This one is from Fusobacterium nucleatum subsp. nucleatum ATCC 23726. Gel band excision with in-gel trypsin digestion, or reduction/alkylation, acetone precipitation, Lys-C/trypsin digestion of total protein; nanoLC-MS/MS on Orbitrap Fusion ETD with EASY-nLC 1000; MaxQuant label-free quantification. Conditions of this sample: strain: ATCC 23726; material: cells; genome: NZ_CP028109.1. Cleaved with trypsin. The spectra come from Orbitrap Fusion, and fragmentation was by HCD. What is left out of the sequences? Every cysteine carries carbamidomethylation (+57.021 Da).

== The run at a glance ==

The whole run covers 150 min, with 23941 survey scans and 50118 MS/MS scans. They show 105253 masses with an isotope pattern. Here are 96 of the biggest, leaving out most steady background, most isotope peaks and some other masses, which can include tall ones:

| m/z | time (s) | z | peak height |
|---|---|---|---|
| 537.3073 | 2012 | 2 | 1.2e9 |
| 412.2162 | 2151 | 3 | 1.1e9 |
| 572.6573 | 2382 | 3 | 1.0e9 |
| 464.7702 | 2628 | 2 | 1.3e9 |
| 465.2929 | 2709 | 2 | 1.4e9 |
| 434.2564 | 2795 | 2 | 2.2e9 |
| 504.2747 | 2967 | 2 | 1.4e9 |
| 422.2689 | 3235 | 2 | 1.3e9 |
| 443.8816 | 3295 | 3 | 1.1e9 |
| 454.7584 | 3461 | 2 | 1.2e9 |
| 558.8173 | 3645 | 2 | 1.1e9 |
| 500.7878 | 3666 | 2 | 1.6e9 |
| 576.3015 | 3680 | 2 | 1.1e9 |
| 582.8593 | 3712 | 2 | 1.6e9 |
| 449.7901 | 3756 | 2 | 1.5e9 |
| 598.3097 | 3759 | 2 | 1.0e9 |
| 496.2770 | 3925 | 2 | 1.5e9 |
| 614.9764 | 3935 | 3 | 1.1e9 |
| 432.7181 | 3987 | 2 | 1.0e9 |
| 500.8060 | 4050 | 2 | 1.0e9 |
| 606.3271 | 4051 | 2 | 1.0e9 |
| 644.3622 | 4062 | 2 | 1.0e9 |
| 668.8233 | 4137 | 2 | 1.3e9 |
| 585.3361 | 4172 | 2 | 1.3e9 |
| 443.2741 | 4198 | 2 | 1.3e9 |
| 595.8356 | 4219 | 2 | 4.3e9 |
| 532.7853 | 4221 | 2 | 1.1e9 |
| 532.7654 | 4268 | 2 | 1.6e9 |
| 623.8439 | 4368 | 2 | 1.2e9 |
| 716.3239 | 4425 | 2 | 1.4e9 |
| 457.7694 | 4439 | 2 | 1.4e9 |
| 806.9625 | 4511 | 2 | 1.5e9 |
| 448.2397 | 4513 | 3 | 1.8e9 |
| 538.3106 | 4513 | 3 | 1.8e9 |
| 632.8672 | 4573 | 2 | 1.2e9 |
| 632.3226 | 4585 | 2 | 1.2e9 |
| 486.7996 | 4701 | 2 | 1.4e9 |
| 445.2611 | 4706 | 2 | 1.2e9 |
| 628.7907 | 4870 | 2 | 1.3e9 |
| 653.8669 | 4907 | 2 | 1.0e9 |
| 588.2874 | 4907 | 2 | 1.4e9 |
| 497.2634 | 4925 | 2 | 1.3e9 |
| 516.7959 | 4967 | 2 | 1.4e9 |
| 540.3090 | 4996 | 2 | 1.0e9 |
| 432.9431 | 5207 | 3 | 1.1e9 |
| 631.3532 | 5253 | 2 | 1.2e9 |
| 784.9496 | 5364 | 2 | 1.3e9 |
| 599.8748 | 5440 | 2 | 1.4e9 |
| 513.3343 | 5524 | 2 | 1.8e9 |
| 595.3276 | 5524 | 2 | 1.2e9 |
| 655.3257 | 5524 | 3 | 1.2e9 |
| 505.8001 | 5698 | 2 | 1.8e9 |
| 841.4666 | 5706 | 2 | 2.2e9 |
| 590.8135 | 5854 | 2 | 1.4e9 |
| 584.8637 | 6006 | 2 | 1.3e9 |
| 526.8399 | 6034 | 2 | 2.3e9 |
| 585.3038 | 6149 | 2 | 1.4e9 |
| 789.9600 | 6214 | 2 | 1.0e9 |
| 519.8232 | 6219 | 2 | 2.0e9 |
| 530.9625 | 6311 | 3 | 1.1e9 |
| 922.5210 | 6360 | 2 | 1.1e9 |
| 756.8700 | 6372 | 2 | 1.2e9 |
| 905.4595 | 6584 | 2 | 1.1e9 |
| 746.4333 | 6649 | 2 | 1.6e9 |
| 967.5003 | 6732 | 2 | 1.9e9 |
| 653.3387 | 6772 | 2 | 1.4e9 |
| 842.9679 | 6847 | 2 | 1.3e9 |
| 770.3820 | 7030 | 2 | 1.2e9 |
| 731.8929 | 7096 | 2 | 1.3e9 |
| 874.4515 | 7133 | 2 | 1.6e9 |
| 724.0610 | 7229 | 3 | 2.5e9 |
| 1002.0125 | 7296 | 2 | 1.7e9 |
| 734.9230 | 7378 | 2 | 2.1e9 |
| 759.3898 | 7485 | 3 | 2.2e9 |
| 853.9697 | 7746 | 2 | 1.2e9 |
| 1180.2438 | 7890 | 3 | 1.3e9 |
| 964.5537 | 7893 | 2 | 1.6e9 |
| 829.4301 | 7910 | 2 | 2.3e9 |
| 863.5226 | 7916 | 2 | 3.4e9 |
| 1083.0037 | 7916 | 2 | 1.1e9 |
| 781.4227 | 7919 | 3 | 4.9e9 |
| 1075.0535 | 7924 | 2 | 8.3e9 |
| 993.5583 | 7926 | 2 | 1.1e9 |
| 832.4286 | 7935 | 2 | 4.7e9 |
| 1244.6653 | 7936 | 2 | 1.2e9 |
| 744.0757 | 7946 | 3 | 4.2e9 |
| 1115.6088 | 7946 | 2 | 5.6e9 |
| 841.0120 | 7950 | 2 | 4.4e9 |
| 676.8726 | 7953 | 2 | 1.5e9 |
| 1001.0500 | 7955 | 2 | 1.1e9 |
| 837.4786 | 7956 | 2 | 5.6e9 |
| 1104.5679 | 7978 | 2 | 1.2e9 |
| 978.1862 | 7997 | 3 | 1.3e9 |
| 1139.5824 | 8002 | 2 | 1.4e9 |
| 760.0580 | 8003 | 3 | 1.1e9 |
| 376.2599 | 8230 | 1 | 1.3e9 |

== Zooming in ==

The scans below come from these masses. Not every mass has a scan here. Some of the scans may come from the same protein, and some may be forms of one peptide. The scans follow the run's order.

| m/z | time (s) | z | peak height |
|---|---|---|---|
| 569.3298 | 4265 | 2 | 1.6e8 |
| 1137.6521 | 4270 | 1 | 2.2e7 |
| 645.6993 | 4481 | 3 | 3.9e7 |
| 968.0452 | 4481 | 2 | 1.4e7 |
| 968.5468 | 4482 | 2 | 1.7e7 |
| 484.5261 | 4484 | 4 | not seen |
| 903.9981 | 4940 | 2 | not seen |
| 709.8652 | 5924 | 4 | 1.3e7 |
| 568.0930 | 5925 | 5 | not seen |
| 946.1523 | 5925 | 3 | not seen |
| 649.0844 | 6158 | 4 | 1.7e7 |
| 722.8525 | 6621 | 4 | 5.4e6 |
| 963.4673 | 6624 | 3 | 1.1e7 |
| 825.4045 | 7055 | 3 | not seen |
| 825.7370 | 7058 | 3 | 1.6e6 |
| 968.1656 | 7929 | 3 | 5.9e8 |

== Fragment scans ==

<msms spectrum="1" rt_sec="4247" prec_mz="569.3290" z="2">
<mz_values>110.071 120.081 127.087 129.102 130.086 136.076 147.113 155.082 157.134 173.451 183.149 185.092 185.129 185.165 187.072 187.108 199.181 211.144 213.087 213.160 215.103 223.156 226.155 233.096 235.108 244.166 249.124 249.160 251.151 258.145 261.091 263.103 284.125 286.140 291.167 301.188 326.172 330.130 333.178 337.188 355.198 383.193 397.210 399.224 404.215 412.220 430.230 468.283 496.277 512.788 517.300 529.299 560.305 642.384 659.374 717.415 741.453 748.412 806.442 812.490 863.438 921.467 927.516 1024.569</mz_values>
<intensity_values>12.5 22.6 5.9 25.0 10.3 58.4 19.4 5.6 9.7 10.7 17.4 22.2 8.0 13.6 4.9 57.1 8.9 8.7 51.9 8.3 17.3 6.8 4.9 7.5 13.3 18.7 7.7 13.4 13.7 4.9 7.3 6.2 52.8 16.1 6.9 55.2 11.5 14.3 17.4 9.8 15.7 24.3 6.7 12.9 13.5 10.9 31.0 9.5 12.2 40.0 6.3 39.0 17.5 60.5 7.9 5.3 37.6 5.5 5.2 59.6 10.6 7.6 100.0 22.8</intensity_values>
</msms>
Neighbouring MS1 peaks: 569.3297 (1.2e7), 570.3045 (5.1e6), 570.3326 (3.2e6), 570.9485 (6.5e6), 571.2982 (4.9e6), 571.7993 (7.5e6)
Proposed sequence: LPDAVIVEGPK, 0.99
Protein: Oxidoreductase, 2-nitropropane dioxygenase family protein (HMPREF0397_0307, D5RAS2)
Fragment annotation:
127.087	int(GP-CO)
129.102	y1-H2O
130.086	y1-NH3
147.113	y1
155.082	int(GP)
183.149	a2
185.092	int(PD-CO)
185.165	int(VI-CO)
187.072	int(DA)
211.144	b2
213.087	int(PD)
213.160	int(VI)
226.155	y2-H2O
244.166	y2
284.125	int(PDA)
286.140	int(DAV)
301.188	y3
326.172	b3
383.193	int(PDAV)
397.210	b4
399.224	int(DAVI)
412.220	y4-H2O
430.230	y4
468.283	a5
496.277	b5
512.788	y10²⁺
529.299	y5
642.384	y6
741.453	y7
812.490	y8
927.516	y9
1024.569	y10

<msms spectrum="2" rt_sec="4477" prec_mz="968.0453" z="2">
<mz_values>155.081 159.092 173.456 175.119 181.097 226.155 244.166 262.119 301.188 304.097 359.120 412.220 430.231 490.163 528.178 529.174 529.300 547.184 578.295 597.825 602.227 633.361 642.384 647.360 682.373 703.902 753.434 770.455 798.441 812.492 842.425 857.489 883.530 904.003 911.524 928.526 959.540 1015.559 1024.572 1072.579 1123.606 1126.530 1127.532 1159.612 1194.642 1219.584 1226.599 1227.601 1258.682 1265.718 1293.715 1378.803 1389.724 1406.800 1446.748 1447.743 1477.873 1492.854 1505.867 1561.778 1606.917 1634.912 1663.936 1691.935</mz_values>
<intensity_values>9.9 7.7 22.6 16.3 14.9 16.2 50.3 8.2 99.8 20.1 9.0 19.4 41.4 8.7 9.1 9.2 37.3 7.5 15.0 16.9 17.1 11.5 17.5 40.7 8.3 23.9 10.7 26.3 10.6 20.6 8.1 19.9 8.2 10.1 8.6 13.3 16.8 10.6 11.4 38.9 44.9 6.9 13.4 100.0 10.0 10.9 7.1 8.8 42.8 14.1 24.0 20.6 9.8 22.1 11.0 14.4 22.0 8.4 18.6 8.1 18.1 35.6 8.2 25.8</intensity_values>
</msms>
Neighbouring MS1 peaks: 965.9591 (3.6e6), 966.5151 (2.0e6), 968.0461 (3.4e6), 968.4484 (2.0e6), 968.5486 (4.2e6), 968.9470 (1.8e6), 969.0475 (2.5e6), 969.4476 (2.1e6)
Compared with scan 1, the neutral mass is about 797.43 Da heavier. The peaks in common include scan 1's y2, y3, y4, y5, y6, y8 and y10. Shifted by that mass: that scan's b3 to 1123.606 (b10 here), b4 to 1194.642 (b11 here), b5 to 1293.715 (b12 here).
Proposed sequence: KWQAAGRLPDAVIVEGPK, 0.99
Protein: Oxidoreductase, 2-nitropropane dioxygenase family protein (HMPREF0397_0307, D5RAS2)
Fragment annotation:
155.081	int(GP)
159.092	imm. W
226.155	y2-H2O
244.166	y2
301.188	y3
412.220	y4-H2O
430.231	y4
529.300	y5
597.825	b11²⁺
642.384	y6
647.360	b12²⁺
703.902	b13²⁺
753.434	b14²⁺
798.441	b7
812.492	y8
883.530	a8
904.003	y17²⁺
911.524	b8
959.540	prec-NH3²⁺
1024.572	y10
1123.606	b10
1194.642	b11
1265.718	a12
1293.715	b12
1378.803	a13
1406.800	b13
1477.873	a14
1492.854	y15
1505.867	b14
1606.917	a15
1634.912	b15
1663.936	a16
1691.935	b16
Probable second peptide in the scan: MGDADGMVSGSASPTANVLR, 2+, precursor 968.45. Ions: y1 175.119, b3 304.097, b5 490.163, b6 547.184, y7 770.455, y8 857.489, y9 928.526, y10 1015.559, y11 1072.579, y12 1159.612, y13 1258.682, y14 1389.724, y15 1446.748, y16 1561.778

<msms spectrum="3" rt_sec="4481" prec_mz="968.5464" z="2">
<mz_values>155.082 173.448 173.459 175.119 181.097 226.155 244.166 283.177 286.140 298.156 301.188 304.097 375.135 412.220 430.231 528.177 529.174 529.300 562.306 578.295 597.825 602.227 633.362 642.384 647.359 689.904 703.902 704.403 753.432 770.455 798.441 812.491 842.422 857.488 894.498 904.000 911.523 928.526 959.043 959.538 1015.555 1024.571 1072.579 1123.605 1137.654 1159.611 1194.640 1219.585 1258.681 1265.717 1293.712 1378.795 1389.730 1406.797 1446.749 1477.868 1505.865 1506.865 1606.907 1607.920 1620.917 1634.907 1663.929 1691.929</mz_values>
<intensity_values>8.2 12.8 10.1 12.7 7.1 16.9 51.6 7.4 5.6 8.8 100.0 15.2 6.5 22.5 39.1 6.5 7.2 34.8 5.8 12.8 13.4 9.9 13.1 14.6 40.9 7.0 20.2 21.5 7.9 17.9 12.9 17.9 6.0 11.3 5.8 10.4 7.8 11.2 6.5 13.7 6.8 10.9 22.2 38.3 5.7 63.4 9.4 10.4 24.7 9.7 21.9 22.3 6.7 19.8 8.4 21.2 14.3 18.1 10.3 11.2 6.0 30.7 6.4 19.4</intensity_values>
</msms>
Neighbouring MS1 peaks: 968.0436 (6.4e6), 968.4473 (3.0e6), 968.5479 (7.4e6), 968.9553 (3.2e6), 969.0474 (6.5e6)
Proposed sequence: KWQAAGRLPDAVIVEGPK with an M+1 precursor, 0.99
Protein: Oxidoreductase, 2-nitropropane dioxygenase family protein (HMPREF0397_0307, D5RAS2)
Fragment annotation:
155.082	int(GP)
226.155	y2-H2O
244.166	y2
283.177	y3-H2O
286.140	int(DAV)
298.156	b2-NH3
301.188	y3
412.220	y4-H2O
430.231	y4
529.300	y5
562.306	b10²⁺
597.825	b11²⁺
642.384	y6
647.359	b12²⁺
703.902	b13²⁺
704.403	b13²⁺ 13C
753.432	b14²⁺
798.441	b7
812.491	y8
894.498	b8-NH3
904.000	y17²⁺
911.523	b8
959.043	prec-H2O²⁺
959.538	prec-NH3²⁺
1024.571	y10
1123.605	b10
1137.654	y11
1194.640	b11
1265.717	a12
1293.712	b12
1378.795	a13
1406.797	b13
1477.868	a14
1505.865	b14
1506.865	b14 13C
1606.907	a15
1607.920	a15 13C
1620.917	y16
1634.907	b15
1663.929	a16
1691.929	b16

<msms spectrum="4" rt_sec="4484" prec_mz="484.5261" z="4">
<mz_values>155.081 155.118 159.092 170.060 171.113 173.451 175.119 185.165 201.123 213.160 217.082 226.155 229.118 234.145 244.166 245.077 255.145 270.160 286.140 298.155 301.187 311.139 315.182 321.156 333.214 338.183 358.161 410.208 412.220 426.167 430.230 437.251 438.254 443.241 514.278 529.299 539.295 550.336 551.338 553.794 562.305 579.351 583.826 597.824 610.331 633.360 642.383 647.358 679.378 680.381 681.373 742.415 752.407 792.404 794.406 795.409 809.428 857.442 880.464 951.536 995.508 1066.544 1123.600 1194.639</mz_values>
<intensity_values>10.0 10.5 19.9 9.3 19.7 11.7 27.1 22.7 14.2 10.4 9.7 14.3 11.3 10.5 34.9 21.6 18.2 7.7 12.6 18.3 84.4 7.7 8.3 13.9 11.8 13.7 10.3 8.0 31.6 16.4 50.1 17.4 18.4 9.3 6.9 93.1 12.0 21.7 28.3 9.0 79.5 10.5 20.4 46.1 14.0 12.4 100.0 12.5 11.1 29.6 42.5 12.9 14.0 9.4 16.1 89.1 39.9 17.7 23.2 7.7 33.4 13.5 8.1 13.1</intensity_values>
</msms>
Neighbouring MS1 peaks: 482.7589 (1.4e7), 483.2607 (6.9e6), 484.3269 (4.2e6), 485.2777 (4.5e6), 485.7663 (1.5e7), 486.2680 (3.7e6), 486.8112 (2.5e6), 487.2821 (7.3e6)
The same neutral mass as scan 2, in a different charge state and at about the same time. Shared peaks include scan 2's b11, b11²⁺, b12²⁺, y2, y3, y4, y5 and y6.
Proposed sequence: KWQAAGRLPDAVIVEGPK, 0.99
Protein: Oxidoreductase, 2-nitropropane dioxygenase family protein (HMPREF0397_0307, D5RAS2)
Fragment annotation:
155.081	int(GP)
159.092	imm. W
171.113	int(AV)
185.165	int(VI-CO)
201.123	int(VE-CO)
213.160	int(VI)
226.155	y2-H2O
229.118	int(VE)
244.166	y2
286.140	int(DAV)
298.155	b2-NH3
301.187	y3
315.182	b2
412.220	y4-H2O
430.230	y4
443.241	b3
514.278	b4
529.299	y5
553.794	b10-NH3²⁺
562.305	b10²⁺
597.824	b11²⁺
642.383	y6
647.358	b12²⁺
1123.600	b10
1194.639	b11

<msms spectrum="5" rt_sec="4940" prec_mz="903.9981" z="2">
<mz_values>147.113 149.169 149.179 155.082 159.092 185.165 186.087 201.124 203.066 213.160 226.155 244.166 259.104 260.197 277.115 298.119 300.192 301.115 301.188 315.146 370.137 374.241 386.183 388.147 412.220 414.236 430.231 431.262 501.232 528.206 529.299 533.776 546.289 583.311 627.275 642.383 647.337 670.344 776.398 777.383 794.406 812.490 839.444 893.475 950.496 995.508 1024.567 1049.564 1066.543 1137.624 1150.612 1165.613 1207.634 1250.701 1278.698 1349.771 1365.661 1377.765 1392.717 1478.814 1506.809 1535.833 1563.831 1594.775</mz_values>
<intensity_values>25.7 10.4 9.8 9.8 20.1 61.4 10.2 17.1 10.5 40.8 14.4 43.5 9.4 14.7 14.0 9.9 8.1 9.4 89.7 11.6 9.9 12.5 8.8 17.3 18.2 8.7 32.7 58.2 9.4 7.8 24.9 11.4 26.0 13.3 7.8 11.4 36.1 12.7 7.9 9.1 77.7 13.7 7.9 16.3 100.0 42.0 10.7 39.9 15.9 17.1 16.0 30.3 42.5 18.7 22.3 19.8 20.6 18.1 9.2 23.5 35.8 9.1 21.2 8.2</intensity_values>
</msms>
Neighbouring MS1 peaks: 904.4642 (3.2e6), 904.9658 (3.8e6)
Compared with scan 4, this peptide measures about 128.09 Da lighter. Shared peaks include scan 4's y2, y3, y4, y5 and y6. Shifted by that mass, divided by the ion's charge: that scan's b3 to 315.146 (b2 here), b4 to 386.183 (b3 here), b10 to 995.508 (b9 here), b11 to 1066.543 (b10 here), b11²⁺ to 533.776 (b10²⁺ here).
Proposed sequence: WQAAGRLPDAVIVEGPK, 0.99
Protein: Oxidoreductase, 2-nitropropane dioxygenase family protein (HMPREF0397_0307, D5RAS2)
Fragment annotation:
147.113	y1
159.092	imm. W
226.155	y2-H2O
244.166	y2
298.119	b2-NH3
301.188	y3
315.146	b2
386.183	b3
412.220	y4-H2O
430.231	y4
529.299	y5
533.776	b10²⁺
583.311	b11²⁺
642.383	y6
670.344	b6
812.490	y8
995.508	b9
1024.567	y10
1066.543	b10
1137.624	a11
1165.613	b11
1250.701	a12
1278.698	b12
1349.771	a13
1377.765	b13
1478.814	a14
1506.809	b14
1535.833	a15
1563.831	b15
Probable second peptide in the scan: VLSDGQGTVGVFTDGNLK, 2+, precursor 903.96. Ions: b2 213.160, y2 260.197, b3 300.192, y3 374.241, y4 431.262, y5 546.289, y6 647.337, y7 794.406, y8 893.475, y9 950.496, y10 1049.564, y11 1150.612, y12 1207.634, y14 1392.717, y16 1594.775

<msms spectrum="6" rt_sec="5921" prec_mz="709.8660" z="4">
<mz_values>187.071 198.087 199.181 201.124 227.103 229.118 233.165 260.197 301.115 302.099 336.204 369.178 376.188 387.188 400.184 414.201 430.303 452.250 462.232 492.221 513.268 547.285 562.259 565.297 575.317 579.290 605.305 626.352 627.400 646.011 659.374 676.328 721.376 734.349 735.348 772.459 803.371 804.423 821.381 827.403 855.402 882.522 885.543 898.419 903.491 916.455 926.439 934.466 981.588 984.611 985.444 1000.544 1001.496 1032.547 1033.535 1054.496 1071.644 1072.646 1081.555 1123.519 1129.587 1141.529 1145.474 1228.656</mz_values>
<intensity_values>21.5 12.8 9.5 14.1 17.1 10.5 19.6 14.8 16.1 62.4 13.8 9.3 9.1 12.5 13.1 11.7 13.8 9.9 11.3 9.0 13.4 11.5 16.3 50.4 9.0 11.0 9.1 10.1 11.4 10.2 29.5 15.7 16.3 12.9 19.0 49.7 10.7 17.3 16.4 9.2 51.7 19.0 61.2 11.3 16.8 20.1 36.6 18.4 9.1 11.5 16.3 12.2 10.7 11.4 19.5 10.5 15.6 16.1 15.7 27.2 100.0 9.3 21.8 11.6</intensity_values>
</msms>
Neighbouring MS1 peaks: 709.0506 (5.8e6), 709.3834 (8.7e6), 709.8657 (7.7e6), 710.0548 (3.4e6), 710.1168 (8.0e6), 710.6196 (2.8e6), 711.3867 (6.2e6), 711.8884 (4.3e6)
Proposed sequence: ADDLFIPEHQLESIVPEVKEERDK, 0.50; or ADDLFLPEHQLESIVPEVKEERDK, 0.50
Protein: Oxidoreductase, 2-nitropropane dioxygenase family protein (HMPREF0397_0307, D5RAS2)
Fragment annotation, assuming the first:
187.071	b2
302.099	b3
369.178	int(KEE-H2O)
376.188	int(DLF)
387.188	int(KEE)
452.250	y7²⁺
492.221	int(PEHQ)
547.285	y4
565.297	y9²⁺
605.305	int(PEHQL)
646.011	y16³⁺
676.328	y5
721.376	y18³⁺
734.349	int(PEHQLE)
804.423	y6
903.491	y7
1081.555	y18²⁺
1129.587	y9
1228.656	y10

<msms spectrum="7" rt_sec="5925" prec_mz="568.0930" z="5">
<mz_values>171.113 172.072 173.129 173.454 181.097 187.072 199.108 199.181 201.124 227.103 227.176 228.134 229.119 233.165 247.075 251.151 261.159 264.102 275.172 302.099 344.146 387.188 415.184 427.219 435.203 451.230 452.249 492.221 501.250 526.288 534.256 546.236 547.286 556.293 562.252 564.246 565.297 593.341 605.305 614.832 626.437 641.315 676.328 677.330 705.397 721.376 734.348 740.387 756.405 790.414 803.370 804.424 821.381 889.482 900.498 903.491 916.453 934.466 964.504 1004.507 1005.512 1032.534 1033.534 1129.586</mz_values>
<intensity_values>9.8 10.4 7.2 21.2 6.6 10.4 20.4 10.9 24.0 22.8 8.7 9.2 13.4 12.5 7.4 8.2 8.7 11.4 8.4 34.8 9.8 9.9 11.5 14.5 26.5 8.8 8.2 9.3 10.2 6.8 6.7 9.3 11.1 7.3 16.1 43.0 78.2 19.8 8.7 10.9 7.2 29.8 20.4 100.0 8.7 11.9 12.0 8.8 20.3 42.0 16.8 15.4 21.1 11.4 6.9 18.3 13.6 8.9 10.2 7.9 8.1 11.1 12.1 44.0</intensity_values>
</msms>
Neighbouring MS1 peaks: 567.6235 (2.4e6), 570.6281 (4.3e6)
Proposed sequence: ADDLFIPEHQLESIVPEVKEERDK, 0.50; or ADDLFLPEHQLESIVPEVKEERDK, 0.50
Protein: Oxidoreductase, 2-nitropropane dioxygenase family protein (HMPREF0397_0307, D5RAS2)
Fragment annotation, assuming the first:
187.072	b2
302.099	b3
344.146	int(DDL)
387.188	a4
415.184	b4
452.249	y7²⁺
492.221	int(PEHQ)
534.256	a5
547.286	y4
556.293	y9-H2O²⁺
562.252	b5
565.297	y9²⁺
605.305	int(PEHQL)
614.832	y10²⁺
676.328	y5
721.376	y18³⁺
734.348	int(PEHQLE)
804.424	y6
903.491	y7
1032.534	y8
1033.534	y8 13C
1129.586	y9
Probable second peptide in the scan: GNPTVEVDVILECGAK, 3+, precursor 567.62. Ions: b2 172.072, y3 275.172, y4 435.203, y5 564.246, y6 677.330, y7 790.414, y8 889.482, y9 1004.507

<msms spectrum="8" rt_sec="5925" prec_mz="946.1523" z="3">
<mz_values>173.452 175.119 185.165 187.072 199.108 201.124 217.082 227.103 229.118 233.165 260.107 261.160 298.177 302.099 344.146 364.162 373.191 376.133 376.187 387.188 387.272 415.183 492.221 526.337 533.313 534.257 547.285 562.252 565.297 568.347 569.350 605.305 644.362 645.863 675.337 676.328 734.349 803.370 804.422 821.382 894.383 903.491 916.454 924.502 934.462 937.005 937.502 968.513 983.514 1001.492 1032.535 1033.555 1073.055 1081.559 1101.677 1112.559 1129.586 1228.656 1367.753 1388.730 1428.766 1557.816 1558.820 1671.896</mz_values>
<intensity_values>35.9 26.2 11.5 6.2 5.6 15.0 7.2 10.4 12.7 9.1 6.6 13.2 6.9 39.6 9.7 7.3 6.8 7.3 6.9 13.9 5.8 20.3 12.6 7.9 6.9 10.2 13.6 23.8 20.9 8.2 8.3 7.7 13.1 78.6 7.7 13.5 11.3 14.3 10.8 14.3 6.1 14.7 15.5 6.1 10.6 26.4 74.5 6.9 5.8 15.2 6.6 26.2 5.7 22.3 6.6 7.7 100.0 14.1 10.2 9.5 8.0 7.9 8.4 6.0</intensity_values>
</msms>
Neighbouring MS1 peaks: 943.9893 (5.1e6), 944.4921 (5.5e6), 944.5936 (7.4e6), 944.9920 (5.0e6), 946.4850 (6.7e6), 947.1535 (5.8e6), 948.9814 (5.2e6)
Proposed sequence: ADDLFIPEHQLESIVPEVKEERDK, 0.50; or ADDLFLPEHQLESIVPEVKEERDK, 0.50
Protein: Oxidoreductase, 2-nitropropane dioxygenase family protein (HMPREF0397_0307, D5RAS2)
Fragment annotation, assuming the first:
187.072	b2
302.099	b3
344.146	int(DDL)
364.162	int(PEH)
376.187	int(DLF)
387.188	a4
415.183	b4
492.221	int(PEHQ)
534.257	a5
547.285	y4
562.252	b5
565.297	y9²⁺
605.305	int(PEHQL)
675.337	b6
676.328	y5
734.349	int(PEHQLE)
804.422	y6
903.491	y7
968.513	y16²⁺
1032.535	y8
1073.055	y18-NH3²⁺
1081.559	y18²⁺
1112.559	y9-NH3
1129.586	y9
1228.656	y10
1428.766	y12
1557.816	y13
1558.820	y13 13C

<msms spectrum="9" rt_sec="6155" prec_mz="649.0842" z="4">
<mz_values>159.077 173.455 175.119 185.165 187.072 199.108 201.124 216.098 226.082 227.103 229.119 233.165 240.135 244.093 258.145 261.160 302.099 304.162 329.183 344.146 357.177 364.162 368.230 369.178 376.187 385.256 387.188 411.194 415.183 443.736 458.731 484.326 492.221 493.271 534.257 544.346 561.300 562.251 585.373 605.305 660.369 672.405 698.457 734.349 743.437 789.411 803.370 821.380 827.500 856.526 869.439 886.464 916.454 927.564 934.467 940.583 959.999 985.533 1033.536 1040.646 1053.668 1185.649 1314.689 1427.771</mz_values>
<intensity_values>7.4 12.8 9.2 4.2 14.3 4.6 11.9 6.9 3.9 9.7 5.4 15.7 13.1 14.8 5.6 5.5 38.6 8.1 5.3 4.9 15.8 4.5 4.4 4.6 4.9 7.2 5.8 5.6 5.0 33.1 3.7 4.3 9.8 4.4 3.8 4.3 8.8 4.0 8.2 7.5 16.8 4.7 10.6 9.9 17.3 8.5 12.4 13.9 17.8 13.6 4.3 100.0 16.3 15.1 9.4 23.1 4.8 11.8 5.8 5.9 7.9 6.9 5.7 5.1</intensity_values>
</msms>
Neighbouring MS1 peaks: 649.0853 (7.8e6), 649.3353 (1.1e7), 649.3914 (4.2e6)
Proposed sequence: ADDLFIPEHQLESIVPEVKEER, 0.50; or ADDLFLPEHQLESIVPEVKEER, 0.50
Protein: Oxidoreductase, 2-nitropropane dioxygenase family protein (HMPREF0397_0307, D5RAS2)
Fragment annotation, assuming the first:
159.077	a2
175.119	y1
187.072	b2
199.108	int(PE-CO)
201.124	int(SI)
227.103	int(PE)
229.119	int(DL)
233.165	int(LF-CO)
261.160	int(LF)
302.099	b3
304.162	y2
329.183	y8³⁺
344.146	int(DDL)
364.162	int(PEH)
376.187	int(DLF)
387.188	a4
415.183	b4
443.736	y7²⁺
492.221	int(PEHQ)
493.271	y8²⁺
534.257	a5
561.300	y4
562.251	b5
605.305	int(PEHQL)
660.369	y5
734.349	int(PEHQLE)
789.411	y6
869.439	y7-NH3
886.464	y7
959.999	y16²⁺
985.533	y8
1185.649	y10
1314.689	y11
1427.771	y12
Probable second peptide in the scan: GSILALAQANLVK, 2+, precursor 649.40. Ions: b3 258.145, y5 544.346, y6 672.405, y7 743.437, y8 856.526, y9 927.564, y10 1040.646

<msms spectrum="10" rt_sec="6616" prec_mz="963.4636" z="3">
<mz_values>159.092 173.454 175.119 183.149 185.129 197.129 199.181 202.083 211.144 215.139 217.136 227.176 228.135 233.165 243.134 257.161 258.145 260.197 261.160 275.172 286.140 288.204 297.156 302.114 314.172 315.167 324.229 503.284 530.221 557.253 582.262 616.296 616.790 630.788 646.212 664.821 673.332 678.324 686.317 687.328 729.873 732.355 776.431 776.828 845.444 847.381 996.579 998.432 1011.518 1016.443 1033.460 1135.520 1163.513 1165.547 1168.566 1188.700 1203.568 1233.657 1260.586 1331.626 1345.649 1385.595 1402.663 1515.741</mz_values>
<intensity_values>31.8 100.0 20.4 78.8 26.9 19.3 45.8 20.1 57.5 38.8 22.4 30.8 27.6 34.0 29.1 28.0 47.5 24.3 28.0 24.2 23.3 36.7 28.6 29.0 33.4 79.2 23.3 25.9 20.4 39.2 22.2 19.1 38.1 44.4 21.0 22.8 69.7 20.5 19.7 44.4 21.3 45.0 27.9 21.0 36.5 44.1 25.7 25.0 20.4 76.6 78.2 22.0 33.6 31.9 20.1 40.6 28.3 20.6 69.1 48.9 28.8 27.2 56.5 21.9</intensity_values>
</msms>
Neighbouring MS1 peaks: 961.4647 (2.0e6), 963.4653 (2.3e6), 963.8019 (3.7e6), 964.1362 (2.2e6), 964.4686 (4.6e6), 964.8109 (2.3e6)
Proposed sequence: EERDKWGDFPIIAAGGIWDNDDIQK, 0.99
Protein: Oxidoreductase, 2-nitropropane dioxygenase family protein (HMPREF0397_0307, D5RAS2)
Fragment annotation:
159.092	imm. W
228.135	int(GGI)
257.161	y2-H2O
258.145	y2-NH3
275.172	y2
324.229	int(PII)
503.284	y4
530.221	b4
582.262	b9²⁺
630.788	b10²⁺
678.324	b11-H2O²⁺
687.328	b11²⁺
732.355	y6
847.381	y7
998.432	b8-H2O
1016.443	b8
1033.460	y8
1135.520	a9
1163.513	b9
1203.568	y10
1331.626	y12
1402.663	y13
1515.741	y14

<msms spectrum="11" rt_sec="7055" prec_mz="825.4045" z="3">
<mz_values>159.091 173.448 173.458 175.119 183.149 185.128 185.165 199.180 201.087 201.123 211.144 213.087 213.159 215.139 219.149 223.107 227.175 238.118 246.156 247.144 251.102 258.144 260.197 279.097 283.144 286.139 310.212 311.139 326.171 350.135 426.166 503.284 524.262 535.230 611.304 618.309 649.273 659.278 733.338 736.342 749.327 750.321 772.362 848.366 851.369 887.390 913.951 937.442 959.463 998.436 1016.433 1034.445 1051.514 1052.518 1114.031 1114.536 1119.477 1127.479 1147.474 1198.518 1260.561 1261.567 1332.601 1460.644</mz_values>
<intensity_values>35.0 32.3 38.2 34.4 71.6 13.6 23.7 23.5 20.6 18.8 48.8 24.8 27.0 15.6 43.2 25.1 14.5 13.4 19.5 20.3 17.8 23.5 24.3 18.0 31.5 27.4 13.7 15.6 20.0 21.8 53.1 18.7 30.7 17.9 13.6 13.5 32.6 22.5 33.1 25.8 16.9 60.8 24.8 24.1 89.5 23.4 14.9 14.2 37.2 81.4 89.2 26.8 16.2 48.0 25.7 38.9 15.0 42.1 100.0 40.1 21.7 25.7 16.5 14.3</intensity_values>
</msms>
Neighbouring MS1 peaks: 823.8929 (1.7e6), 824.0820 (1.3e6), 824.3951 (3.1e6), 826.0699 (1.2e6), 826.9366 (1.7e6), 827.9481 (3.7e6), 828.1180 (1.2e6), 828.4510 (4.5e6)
Proposed sequence: DKWGDFPIIAAGGIWDNDDIQK, 0.60; or something unlisted, 0.40
Protein: Oxidoreductase, 2-nitropropane dioxygenase family protein (HMPREF0397_0307, D5RAS2), if the peptide is right
Fragment annotation:
159.091	imm. W
258.144	y2-NH3
503.284	y4
618.309	y5
749.327	b6
959.463	b8
1016.433	y8-NH3

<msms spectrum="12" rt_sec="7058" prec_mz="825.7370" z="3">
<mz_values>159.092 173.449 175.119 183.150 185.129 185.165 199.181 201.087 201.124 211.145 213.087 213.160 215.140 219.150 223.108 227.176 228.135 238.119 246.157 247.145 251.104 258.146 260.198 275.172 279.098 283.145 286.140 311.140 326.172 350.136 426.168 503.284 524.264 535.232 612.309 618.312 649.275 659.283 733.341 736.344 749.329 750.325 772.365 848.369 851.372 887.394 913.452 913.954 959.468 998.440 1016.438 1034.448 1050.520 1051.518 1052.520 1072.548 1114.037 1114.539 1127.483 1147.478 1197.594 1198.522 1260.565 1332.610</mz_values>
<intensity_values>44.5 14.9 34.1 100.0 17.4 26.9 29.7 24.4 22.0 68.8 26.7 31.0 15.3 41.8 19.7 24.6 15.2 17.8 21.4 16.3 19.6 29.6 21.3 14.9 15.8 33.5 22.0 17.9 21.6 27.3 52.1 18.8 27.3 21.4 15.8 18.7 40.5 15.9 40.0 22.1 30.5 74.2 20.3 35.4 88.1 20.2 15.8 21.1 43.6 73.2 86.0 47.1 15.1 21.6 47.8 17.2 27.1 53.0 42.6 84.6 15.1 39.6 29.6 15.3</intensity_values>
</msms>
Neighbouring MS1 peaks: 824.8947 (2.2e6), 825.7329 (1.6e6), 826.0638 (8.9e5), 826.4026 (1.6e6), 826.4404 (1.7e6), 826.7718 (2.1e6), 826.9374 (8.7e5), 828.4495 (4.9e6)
Proposed sequence: DKWGDFPIIAAGGIWDN(+0.98)DDIQK, 0.90
Protein: Oxidoreductase, 2-nitropropane dioxygenase family protein (HMPREF0397_0307, D5RAS2)
Fragment annotation:
159.092	imm. W
228.135	int(GGI)
258.146	y2-NH3
275.172	y2
503.284	y4
618.312	y5
733.341	y6
749.329	b6
848.369	y7
959.468	b8
1016.438	y8-H2O
1034.448	y8
1072.548	b9
1197.594	b11-NH3
1332.610	y12

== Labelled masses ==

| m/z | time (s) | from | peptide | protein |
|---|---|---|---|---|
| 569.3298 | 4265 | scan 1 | LPDAVIVEGPK | Oxidoreductase, 2-nitropropane dioxygenase family protein (D5RAS2) |
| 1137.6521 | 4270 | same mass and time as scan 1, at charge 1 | LPDAVIVEGPK | Oxidoreductase, 2-nitropropane dioxygenase family protein (D5RAS2) |
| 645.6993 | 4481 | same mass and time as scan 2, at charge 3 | KWQAAGRLPDAVIVEGPK | Oxidoreductase, 2-nitropropane dioxygenase family protein (D5RAS2) |
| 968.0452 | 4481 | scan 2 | KWQAAGRLPDAVIVEGPK | Oxidoreductase, 2-nitropropane dioxygenase family protein (D5RAS2) |
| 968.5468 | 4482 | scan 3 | KWQAAGRLPDAVIVEGPK with an M+1 precursor | Oxidoreductase, 2-nitropropane dioxygenase family protein (D5RAS2) |
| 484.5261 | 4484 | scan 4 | KWQAAGRLPDAVIVEGPK | Oxidoreductase, 2-nitropropane dioxygenase family protein (D5RAS2) |
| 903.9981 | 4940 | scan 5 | WQAAGRLPDAVIVEGPK | Oxidoreductase, 2-nitropropane dioxygenase family protein (D5RAS2) |
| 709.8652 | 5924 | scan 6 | ADDLFIPEHQLESIVPEVKEERDK (I or L uncertain) | Oxidoreductase, 2-nitropropane dioxygenase family protein (D5RAS2) |
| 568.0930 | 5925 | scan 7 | ADDLFIPEHQLESIVPEVKEERDK (I or L uncertain) | Oxidoreductase, 2-nitropropane dioxygenase family protein (D5RAS2) |
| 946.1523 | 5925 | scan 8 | ADDLFIPEHQLESIVPEVKEERDK (I or L uncertain) | Oxidoreductase, 2-nitropropane dioxygenase family protein (D5RAS2) |
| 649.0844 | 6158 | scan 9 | ADDLFIPEHQLESIVPEVKEER (I or L uncertain) | Oxidoreductase, 2-nitropropane dioxygenase family protein (D5RAS2) |
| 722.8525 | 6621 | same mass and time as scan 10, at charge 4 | EERDKWGDFPIIAAGGIWDNDDIQK | Oxidoreductase, 2-nitropropane dioxygenase family protein (D5RAS2) |
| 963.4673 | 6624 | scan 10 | EERDKWGDFPIIAAGGIWDNDDIQK | Oxidoreductase, 2-nitropropane dioxygenase family protein (D5RAS2) |
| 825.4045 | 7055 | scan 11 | DKWGDFPIIAAGGIWDNDDIQK (uncertain) | Oxidoreductase, 2-nitropropane dioxygenase family protein (D5RAS2), if the peptide is right |
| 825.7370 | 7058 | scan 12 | DKWGDFPIIAAGGIWDN(+0.98)DDIQK | Oxidoreductase, 2-nitropropane dioxygenase family protein (D5RAS2) |
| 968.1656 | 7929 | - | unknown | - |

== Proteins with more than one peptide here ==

- Scans 1, 2, 3, 4, 5, 6, 7, 8, 9, 10 and 12: 7 peptides of Oxidoreductase, 2-nitropropane dioxygenase family protein (HMPREF0397_0307, D5RAS2). These scans cover residues 159-176 and 185-228 of its 382 residues. Scan 11 may belong here too.